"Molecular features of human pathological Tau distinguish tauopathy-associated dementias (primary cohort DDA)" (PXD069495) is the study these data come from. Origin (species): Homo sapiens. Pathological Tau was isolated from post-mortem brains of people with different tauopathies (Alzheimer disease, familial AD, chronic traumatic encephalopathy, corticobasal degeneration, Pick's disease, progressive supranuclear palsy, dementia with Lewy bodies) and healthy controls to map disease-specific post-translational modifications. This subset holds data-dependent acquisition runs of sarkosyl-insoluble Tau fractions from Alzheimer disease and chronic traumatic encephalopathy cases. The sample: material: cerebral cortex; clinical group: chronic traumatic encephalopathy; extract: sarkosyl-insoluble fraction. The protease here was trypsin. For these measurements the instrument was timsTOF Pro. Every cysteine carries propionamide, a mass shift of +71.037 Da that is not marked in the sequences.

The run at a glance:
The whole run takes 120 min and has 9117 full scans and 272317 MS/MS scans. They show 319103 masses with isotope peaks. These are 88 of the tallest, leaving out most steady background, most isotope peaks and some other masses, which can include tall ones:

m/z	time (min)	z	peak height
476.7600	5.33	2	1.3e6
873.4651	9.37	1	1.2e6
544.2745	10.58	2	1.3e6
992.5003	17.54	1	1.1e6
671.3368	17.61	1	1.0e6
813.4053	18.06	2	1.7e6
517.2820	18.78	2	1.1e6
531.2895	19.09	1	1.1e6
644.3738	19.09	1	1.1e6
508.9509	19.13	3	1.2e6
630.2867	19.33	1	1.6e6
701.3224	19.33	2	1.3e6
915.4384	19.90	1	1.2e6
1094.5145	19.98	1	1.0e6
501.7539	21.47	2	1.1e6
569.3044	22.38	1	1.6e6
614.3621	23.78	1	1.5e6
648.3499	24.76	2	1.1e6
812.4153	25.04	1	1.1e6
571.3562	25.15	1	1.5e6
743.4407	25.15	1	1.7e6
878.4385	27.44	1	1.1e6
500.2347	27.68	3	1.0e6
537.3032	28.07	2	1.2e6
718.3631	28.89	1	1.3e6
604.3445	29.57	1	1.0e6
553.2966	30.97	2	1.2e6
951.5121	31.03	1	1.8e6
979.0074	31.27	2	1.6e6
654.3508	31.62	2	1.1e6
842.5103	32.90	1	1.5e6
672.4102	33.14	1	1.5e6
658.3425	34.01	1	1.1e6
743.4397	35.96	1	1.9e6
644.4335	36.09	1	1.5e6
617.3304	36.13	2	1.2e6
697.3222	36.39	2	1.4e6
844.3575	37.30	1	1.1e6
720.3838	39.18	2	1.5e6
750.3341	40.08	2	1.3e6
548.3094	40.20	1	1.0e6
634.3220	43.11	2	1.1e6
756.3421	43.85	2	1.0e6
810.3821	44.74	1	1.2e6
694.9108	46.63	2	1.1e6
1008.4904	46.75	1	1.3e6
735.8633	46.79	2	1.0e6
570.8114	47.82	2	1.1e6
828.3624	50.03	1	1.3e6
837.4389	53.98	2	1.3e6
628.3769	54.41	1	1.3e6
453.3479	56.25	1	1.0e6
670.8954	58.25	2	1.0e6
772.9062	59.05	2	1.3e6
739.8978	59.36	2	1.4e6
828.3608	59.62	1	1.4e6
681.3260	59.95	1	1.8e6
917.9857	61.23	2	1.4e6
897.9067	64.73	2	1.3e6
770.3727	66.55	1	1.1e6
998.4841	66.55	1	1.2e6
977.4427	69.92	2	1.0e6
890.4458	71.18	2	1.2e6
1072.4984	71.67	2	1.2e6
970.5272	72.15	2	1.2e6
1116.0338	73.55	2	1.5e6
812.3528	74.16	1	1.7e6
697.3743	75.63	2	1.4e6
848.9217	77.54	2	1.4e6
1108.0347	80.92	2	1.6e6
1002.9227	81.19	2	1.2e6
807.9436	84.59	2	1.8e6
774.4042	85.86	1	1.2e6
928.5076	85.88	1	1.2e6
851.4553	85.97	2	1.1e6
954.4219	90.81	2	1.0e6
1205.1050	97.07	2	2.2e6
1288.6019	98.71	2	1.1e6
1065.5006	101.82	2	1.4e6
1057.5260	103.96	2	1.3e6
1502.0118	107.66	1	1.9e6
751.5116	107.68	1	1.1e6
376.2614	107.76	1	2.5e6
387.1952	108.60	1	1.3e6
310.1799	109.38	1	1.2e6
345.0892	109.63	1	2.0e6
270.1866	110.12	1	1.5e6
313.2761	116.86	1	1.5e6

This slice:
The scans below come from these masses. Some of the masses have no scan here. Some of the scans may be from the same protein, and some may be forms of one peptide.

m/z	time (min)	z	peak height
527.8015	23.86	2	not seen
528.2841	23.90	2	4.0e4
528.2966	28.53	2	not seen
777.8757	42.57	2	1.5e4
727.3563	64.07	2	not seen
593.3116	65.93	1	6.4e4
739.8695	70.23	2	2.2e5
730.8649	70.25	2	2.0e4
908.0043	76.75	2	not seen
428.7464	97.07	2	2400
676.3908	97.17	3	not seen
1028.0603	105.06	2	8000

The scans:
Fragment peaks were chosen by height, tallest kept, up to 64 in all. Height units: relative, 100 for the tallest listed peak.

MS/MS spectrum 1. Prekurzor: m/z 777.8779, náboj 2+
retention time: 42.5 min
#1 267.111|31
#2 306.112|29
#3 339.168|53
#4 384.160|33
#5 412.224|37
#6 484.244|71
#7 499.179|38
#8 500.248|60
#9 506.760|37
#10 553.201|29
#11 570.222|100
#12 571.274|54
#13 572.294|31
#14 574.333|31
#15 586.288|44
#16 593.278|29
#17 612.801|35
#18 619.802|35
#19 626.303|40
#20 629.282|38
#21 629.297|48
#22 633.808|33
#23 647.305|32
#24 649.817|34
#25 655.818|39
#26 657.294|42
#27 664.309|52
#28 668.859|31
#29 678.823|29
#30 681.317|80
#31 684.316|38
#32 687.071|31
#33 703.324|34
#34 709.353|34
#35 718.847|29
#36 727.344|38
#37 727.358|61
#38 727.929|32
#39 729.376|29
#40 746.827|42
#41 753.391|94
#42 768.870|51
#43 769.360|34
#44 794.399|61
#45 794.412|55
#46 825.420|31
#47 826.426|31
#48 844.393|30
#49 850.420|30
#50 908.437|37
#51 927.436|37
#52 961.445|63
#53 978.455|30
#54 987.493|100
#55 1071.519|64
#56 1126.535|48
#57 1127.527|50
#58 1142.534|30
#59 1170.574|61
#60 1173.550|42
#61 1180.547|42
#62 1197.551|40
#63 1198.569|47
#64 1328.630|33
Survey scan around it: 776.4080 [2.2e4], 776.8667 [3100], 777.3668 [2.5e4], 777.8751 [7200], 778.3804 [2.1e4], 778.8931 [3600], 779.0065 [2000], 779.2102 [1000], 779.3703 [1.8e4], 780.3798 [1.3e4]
Fragment matches: 681.32 -> y6, 484.24 -> b5, 1071.52 -> y9, 727.36 -> y13^2, 1170.57 -> y10, 794.41 -> y7, 664.31 -> y6-NH3, 768.87 -> precursor-H2O^2, 629.30 -> b6-H2O, 908.44 -> y8, 769.36 -> precursor-NH3^2, 647.31 -> b6, 718.85 -> y13-NH3^2, 678.82 -> y12^2
Candidate: TPGEVYNLATCSTK, probability 0.99
Source protein: Neuronal pentraxin-1 (NPTX1, Q15818)

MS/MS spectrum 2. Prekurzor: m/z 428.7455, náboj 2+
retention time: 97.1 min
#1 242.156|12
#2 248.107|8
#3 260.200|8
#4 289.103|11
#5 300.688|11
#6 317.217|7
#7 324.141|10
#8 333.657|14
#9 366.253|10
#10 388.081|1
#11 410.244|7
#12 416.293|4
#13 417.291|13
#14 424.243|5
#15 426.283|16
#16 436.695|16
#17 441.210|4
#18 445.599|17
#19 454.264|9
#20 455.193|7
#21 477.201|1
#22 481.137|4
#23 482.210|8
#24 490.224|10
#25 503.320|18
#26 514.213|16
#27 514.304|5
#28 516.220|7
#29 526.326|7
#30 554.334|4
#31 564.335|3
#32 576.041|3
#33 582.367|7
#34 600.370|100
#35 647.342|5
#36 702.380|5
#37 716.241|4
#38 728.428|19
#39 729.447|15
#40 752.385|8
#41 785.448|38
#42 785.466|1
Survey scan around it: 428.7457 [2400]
Fragment matches: 600.37 -> y6, 785.45 -> y9, 728.43 -> y8, 503.32 -> y5, 300.69 -> y6^2, 454.26 -> int. PSVGI, 260.20 -> y2, 317.22 -> y3, 582.37 -> y6-H2O, 441.21 -> b6
Candidate: AGGAPSVGIK, probability 0.99
Source protein: Proteasome subunit alpha type-2 (PSMA2, P25787)

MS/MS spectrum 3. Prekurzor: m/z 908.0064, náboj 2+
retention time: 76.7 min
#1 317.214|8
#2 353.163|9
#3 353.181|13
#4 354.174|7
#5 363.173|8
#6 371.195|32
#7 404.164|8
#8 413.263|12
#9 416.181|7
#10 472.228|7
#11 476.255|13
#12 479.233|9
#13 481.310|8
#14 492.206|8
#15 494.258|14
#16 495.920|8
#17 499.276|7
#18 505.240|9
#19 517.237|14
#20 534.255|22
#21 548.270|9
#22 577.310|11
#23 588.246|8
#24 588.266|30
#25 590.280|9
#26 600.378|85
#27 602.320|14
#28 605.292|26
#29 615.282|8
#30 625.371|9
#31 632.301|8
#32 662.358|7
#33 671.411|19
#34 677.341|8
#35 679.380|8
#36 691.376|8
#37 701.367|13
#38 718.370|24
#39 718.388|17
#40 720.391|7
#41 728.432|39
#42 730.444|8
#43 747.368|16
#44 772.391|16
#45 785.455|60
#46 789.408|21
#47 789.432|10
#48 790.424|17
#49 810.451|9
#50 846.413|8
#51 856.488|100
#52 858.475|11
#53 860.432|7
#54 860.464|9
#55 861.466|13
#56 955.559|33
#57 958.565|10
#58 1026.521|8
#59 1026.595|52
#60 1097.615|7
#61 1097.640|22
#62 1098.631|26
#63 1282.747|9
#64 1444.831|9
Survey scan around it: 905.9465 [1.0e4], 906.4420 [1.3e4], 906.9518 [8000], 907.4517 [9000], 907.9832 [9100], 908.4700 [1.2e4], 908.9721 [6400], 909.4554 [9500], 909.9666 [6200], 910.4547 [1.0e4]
Compared with scan 2, this peptide measures about 958.52 Da heavier. Shared peaks include scan 2's y3, y6, y8 and y9.
Fragment matches: 856.49 -> y10, 600.38 -> y6, 785.46 -> y9, 1026.60 -> y12, 728.43 -> y8, 955.56 -> y11, 371.20 -> b3, 588.27 -> b5-NH3, 605.29 -> b5, 718.37 -> b6, 1097.64 -> y13, 534.26 -> b4, 789.41 -> b7, 671.41 -> y7, 772.39 -> b7-NH3, 517.24 -> b4-NH3, 353.18 -> b3-H2O, 860.46 -> b8, 1444.83 -> y16, 317.21 -> y3
Candidate: QIEYALAAVAGGAPSVGIK, probability 0.99
Source protein: Proteasome subunit alpha type-2 (PSMA2, P25787)

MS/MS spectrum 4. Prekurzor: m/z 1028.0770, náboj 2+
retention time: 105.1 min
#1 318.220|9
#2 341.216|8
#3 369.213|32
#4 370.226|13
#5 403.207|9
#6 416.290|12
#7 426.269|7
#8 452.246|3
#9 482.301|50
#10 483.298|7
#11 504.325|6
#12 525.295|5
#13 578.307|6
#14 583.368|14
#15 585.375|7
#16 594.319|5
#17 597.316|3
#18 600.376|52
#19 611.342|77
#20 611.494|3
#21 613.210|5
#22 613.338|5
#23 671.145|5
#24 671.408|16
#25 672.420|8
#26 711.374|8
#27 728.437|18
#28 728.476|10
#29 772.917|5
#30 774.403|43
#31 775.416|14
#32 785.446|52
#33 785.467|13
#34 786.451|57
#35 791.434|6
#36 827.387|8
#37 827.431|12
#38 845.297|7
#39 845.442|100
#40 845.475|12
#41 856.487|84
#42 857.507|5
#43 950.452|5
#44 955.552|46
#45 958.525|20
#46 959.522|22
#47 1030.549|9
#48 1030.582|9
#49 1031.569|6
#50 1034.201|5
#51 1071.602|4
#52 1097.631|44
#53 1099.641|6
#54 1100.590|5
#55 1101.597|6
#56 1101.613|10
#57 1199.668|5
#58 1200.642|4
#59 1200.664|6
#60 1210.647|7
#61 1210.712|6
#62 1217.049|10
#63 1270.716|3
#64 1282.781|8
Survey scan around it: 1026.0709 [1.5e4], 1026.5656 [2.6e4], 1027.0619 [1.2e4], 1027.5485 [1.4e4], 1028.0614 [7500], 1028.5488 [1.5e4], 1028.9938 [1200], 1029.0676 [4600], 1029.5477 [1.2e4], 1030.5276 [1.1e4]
Against scan 3, this peptide measures about 240.14 Da heavier. Shared peaks include scan 3's y6, y7, y8, y9, y10, y11 and y13. Shifted by that mass: scan 3's b3 to 611.34 (b5 here), b4 to 774.40 (b6 here), b5 to 845.44 (b7 here), b6 to 958.53 (b8 here), b8 to 1100.59 (b10 here).
Fragment matches: 845.44 -> b7, 856.49 -> y10, 611.34 -> b5, 600.38 -> y6, 785.45 -> y9, 482.30 -> b4, 955.55 -> y11, 1097.63 -> y13, 774.40 -> b6, 369.21 -> b3, 959.52 -> b8 M+1, 958.53 -> b8, 728.44 -> y8, 671.41 -> y7, 827.43 -> b7-H2O, 416.29 -> y4, 341.22 -> a3, 1210.71 -> y14, 1101.60 -> b10 M+1, 1200.66 -> b11 M+1, 1100.59 -> b10, 1199.67 -> b11, 594.32 -> b5-NH3, 1270.72 -> b12
Candidate: [Formyl]-LVQIEYALAAVAGGAPSVGIK, probability 0.90
Source protein: Proteasome subunit alpha type-2 (PSMA2, P25787)

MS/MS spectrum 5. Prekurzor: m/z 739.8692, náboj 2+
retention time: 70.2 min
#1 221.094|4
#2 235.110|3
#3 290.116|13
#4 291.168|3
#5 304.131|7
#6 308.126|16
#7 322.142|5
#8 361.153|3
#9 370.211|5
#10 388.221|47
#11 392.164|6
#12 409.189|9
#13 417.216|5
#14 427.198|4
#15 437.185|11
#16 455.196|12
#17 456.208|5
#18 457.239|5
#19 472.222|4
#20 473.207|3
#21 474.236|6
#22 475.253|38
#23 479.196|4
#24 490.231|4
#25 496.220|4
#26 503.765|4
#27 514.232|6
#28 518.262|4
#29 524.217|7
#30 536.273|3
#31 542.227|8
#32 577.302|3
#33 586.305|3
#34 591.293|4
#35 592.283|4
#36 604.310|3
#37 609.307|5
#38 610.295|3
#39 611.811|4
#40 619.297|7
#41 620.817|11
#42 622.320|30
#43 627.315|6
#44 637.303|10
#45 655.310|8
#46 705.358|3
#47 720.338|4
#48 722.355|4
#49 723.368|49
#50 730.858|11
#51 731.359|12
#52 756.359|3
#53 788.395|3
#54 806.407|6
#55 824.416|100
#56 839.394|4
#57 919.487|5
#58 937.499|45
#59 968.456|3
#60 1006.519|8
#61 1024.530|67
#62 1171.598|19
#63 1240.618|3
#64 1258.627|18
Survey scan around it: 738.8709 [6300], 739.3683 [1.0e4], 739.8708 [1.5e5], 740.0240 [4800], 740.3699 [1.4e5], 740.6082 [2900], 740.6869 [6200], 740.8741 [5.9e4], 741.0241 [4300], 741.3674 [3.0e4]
Fragment matches: 824.42 -> y8, 1024.53 -> y10, 723.37 -> y7, 388.22 -> y4, 937.50 -> y9, 475.25 -> y5, 622.32 -> y6, 1171.60 -> y11, 1258.63 -> y12, 308.13 -> b3, 290.12 -> b3-H2O, 731.36 -> precursor-NH3^2, 455.20 -> b4, 730.86 -> precursor-H2O^2, 437.19 -> b4-H2O, 620.82 -> y12-H2O^2, 637.30 -> b6-H2O, 655.31 -> b6, 542.23 -> b5, 1006.52 -> y10-H2O, 524.22 -> b5-H2O, 304.13 -> int. SFS-H2O, 627.32 -> a6, 514.23 -> a5, 806.41 -> y8-H2O, 370.21 -> y4-H2O, 457.24 -> y5-H2O, 322.14 -> int. SFS, 919.49 -> y9-H2O, 427.20 -> a4, 221.09 -> b2, 839.39 -> b8-H2O, 503.77 -> y10-H2O^2, 1240.62 -> y12-H2O, 291.17 -> y3, 756.36 -> b7, 705.36 -> y7-H2O, 235.11 -> int. SF, 604.31 -> y6-H2O, 577.30 -> y11-H2O^2, 586.31 -> y11^2
Candidate: GYSFSLTTFSPSGK, probability 0.99
Source protein: Proteasome subunit alpha type-2 (PSMA2, P25787)

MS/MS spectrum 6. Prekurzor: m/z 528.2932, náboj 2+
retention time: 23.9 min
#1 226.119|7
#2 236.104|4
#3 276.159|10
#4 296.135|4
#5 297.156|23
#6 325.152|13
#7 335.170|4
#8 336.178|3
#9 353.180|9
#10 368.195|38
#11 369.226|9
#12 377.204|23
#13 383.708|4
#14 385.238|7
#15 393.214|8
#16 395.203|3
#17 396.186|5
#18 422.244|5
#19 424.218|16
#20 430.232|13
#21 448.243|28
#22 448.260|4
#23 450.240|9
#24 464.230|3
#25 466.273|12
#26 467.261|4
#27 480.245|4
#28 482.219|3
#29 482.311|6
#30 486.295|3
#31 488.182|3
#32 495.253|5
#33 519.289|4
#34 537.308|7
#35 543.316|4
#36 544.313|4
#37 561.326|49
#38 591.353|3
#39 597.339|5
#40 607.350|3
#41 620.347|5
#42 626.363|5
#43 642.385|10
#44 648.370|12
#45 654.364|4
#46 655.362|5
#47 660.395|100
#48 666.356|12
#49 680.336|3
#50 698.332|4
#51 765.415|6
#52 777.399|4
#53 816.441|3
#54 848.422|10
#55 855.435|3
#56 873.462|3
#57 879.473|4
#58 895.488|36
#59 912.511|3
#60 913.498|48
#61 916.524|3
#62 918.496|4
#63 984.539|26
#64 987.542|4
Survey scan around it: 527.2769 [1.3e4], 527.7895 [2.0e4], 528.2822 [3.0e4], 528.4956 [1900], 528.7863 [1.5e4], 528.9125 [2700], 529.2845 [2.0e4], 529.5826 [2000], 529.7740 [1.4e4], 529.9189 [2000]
Fragment matches: 660.40 -> y6, 561.33 -> y5, 913.50 -> y9, 368.20 -> a5, 895.49 -> y9-H2O, 448.24 -> y4, 984.54 -> y10, 377.20 -> y3, 325.15 -> int. AN[Ammonia-loss]GV, 430.23 -> y4-H2O, 276.16 -> y2, 642.39 -> y6-H2O, 353.18 -> int. N[Ammonia-loss]GVV, 396.19 -> b5, 495.25 -> b6, 543.32 -> y5-H2O, 519.29 -> precursor-H2O^2, 467.26 -> a6
Candidate: AAN[Ammonia-loss]GVVLATEK, probability 0.70
Source protein: Proteasome subunit alpha type-2 (PSMA2, P25787), if the peptide is right

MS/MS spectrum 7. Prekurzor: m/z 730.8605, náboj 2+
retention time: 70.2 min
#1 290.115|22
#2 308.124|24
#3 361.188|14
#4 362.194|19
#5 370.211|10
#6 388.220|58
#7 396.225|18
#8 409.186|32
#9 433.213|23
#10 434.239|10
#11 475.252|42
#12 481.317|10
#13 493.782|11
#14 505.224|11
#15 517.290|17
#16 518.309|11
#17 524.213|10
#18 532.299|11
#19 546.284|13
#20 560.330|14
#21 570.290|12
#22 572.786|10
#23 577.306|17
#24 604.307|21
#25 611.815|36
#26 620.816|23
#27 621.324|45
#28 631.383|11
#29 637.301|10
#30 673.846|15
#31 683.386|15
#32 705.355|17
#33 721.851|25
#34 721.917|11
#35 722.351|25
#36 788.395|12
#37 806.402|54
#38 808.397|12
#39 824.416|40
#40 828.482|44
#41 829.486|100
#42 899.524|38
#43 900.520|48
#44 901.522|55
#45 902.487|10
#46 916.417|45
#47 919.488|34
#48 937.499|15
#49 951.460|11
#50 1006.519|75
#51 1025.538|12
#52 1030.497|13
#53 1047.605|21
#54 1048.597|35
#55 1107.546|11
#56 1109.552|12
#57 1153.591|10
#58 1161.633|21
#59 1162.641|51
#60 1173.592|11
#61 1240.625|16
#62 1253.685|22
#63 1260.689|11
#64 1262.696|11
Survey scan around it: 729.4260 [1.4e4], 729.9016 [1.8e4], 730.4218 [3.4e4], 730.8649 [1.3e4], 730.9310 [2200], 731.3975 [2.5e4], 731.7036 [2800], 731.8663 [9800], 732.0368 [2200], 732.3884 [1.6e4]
Compared with scan 5, the neutral mass is about 18.02 Da lighter. Shared peaks include that scan's b3, y4 and y5. Moved by the same mass: that scan's y7 to 705.36, y8 to 806.40, y9 to 919.49, y10 to 1006.52, y11 to 1153.59.
Fragment matches: 1006.52 -> y10, 388.22 -> y4, 806.40 -> y8, 475.25 -> y5, 611.82 -> y12-H2O^2, 919.49 -> y9, 722.35 -> precursor-NH3^2, 721.85 -> precursor-H2O^2, 308.12 -> b3, 620.82 -> y12^2, 290.12 -> b3-H2O, 604.31 -> y6-H2O, 705.36 -> y7, 1240.63 -> y12, 788.40 -> y8-H2O, 637.30 -> b6-H2O, 524.21 -> b5-H2O, 1153.59 -> y11, 370.21 -> y4-H2O
Candidate: GYSFSLTT[Dehydrated]FSPSGK, probability 0.60; or GYSFSLTTFS[Dehydrated]PSGK, probability 0.10
Source protein: Proteasome subunit alpha type-2 (PSMA2, P25787), if the peptide is right

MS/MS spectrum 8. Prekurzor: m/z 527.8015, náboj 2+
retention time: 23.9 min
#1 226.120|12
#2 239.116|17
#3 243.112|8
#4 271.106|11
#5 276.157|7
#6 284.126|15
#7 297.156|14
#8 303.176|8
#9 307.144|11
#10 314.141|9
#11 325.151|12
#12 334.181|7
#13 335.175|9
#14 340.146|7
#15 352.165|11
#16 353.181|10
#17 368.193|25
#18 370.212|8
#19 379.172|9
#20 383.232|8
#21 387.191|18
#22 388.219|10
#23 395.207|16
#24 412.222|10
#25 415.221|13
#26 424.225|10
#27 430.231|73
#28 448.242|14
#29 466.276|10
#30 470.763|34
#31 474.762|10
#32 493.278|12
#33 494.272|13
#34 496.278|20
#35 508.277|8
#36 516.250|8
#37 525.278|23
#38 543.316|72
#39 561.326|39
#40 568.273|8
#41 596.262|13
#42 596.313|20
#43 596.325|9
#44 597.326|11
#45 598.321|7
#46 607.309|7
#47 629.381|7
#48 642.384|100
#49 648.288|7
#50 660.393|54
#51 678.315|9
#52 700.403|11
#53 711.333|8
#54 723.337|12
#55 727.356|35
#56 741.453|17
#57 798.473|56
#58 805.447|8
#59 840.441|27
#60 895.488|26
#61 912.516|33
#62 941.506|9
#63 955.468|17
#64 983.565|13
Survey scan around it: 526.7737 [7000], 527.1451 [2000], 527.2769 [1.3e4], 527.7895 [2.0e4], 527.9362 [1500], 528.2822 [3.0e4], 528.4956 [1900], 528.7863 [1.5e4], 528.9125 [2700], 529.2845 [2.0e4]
Fragment matches: nothing assigned
Candidate: none found

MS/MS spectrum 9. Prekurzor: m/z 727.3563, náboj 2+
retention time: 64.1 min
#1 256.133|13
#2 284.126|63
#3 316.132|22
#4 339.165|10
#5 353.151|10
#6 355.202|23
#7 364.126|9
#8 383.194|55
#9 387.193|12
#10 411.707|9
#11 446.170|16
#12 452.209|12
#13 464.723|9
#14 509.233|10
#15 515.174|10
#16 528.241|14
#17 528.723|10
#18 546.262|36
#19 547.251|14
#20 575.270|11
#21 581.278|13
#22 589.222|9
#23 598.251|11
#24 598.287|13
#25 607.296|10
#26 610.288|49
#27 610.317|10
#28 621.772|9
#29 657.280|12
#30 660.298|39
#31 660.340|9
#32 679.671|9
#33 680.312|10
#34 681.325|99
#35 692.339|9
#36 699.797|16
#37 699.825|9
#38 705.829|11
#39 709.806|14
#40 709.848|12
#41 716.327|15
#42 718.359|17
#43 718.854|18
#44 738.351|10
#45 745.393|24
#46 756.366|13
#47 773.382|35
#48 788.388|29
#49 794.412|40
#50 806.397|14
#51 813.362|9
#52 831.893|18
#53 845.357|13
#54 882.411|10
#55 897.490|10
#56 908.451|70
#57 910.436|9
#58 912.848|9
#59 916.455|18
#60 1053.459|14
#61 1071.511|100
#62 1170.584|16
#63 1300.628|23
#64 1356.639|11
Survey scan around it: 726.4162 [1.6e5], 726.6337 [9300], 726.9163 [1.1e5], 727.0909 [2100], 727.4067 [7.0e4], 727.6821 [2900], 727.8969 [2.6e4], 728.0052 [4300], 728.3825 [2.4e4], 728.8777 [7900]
Relative to scan 1, the neutral mass is about 101.04 Da lighter. The peaks in common include that scan's y6, y7, y8, y9 and y10. Shifted by that mass: that scan's b5 to 383.19 (b4 here), b6 to 546.26 (b5 here).
Fragment matches: 1071.51 -> y9, 681.33 -> y6, 908.45 -> y8, 284.13 -> b3, 383.19 -> b4, 610.29 -> y5, 794.41 -> y7, 660.30 -> b6, 546.26 -> b5, 773.38 -> b7, 745.39 -> a7, 718.85 -> precursor-NH3^2, 718.36 -> precursor-H2O^2, 1170.58 -> y10, 528.24 -> b5-H2O, 756.37 -> b7-NH3, 256.13 -> a3, 1356.64 -> y12, 509.23 -> y4
Candidate: PGEVYNLATCSTK, probability 0.99
Source protein: Neuronal pentraxin-1 (NPTX1, Q15818)

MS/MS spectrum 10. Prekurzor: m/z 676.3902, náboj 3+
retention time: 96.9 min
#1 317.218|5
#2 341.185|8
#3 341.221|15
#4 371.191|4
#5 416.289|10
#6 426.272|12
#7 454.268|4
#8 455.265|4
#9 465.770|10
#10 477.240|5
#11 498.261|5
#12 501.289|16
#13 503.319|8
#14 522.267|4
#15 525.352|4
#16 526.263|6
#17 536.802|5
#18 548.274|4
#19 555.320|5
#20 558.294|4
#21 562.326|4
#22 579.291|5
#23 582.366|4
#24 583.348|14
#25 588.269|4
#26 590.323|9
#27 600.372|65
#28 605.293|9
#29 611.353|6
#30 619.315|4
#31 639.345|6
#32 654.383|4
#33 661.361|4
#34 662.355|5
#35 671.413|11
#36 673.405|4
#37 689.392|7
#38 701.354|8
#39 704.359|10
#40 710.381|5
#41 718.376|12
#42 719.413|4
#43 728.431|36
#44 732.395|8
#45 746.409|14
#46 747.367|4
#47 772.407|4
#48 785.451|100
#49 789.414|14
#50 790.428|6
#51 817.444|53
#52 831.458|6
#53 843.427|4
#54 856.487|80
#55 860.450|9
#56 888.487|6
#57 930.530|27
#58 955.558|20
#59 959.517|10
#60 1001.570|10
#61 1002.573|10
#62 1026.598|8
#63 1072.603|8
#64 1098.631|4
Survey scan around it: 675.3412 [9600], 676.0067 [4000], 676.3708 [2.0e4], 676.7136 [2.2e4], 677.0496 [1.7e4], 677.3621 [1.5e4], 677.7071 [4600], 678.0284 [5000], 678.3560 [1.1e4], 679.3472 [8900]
Relative to scan 4, the neutral mass is about 27.99 Da lighter. Shared peaks include scan 4's y4, y6, y7, y8, y9, y10 and y11. Shifted by that mass: scan 4's b3 to 341.22, b5 to 583.35, b6 to 746.41, b7 to 817.44, b8 to 930.53.
Fragment matches: 785.45 -> y9, 856.49 -> y10, 600.37 -> y6, 817.44 -> b7, 728.43 -> y8, 930.53 -> b8, 955.56 -> y11, 341.22 -> b3, 583.35 -> b5, 746.41 -> b6, 671.41 -> y7, 1002.57 -> b9 M+1, 1001.57 -> b9, 416.29 -> y4, 341.19 -> int. PSVG, 1026.60 -> y12, 1072.60 -> b10, 503.32 -> y5, 317.22 -> y3, 371.19 -> int. QIE, 454.27 -> int. PSVGI, 654.38 -> y7-NH3, 582.37 -> y6-H2O
Candidate: LVQIEYALAAVAGGAPSVGIK, probability 0.99
Source protein: Proteasome subunit alpha type-2 (PSMA2, P25787)

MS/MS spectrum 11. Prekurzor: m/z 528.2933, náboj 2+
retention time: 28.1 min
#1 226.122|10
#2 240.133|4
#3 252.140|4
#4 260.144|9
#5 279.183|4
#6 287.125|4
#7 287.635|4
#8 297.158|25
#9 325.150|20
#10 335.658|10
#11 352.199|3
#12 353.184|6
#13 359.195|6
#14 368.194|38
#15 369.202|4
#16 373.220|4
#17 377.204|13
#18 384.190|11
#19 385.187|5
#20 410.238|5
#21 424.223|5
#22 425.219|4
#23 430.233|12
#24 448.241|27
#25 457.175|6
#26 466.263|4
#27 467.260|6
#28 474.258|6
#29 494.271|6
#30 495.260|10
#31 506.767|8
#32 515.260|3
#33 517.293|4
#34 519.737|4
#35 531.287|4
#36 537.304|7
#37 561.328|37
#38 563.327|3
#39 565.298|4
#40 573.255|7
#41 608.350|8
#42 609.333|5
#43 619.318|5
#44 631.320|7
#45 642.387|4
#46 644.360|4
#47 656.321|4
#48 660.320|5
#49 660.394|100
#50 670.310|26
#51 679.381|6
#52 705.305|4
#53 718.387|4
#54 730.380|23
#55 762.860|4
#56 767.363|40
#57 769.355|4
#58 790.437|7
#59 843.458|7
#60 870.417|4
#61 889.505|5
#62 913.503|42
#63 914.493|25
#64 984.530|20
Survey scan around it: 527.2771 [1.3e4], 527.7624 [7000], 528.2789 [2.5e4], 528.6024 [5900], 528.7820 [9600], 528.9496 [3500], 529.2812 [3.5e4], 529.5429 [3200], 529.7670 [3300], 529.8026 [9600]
Fragment matches: 660.39 -> y6, 913.50 -> y9, 561.33 -> y5, 448.24 -> y4, 984.53 -> y10, 325.15 -> int. AN[Ammonia-loss]GV, 377.20 -> y3, 430.23 -> y4-H2O, 495.26 -> b6, 608.35 -> b7, 679.38 -> b8, 467.26 -> a6, 353.18 -> int. N[Ammonia-loss]GVV, 359.20 -> y3-H2O, 642.39 -> y6-H2O
Candidate: AAN[Ammonia-loss]GVVLATEK, probability 0.70
Source protein: Proteasome subunit alpha type-2 (PSMA2, P25787), if the peptide is right

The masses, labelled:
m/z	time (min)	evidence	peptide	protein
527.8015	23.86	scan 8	no label	-
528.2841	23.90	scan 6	AAN[Ammonia-loss]GVVLATEK (uncertain)	PSMA2, if the peptide is right
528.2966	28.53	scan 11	AAN[Ammonia-loss]GVVLATEK (uncertain)	PSMA2, if the peptide is right
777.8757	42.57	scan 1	TPGEVYNLATCSTK	NPTX1
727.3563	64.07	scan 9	PGEVYNLATCSTK	NPTX1
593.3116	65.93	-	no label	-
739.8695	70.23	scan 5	GYSFSLTTFSPSGK	PSMA2
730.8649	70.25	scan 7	GYSFSLTT[Dehydrated]FSPSGK (uncertain)	PSMA2, if the peptide is right
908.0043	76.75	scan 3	QIEYALAAVAGGAPSVGIK	PSMA2
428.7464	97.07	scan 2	AGGAPSVGIK	PSMA2
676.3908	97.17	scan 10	LVQIEYALAAVAGGAPSVGIK	PSMA2
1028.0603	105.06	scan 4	[Formyl]-LVQIEYALAAVAGGAPSVGIK	PSMA2

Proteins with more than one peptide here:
- Scans 1 and 9: 2 peptides of Neuronal pentraxin-1 (NPTX1, Q15818). These scans cover residues 387-400 of its 432 residues.
- Scans 2, 3, 4, 5 and 10: 4 peptides of Proteasome subunit alpha type-2 (PSMA2, P25787). These scans cover residues 5-39 of its 234 residues. Scans 6, 7 and 11 may belong here too.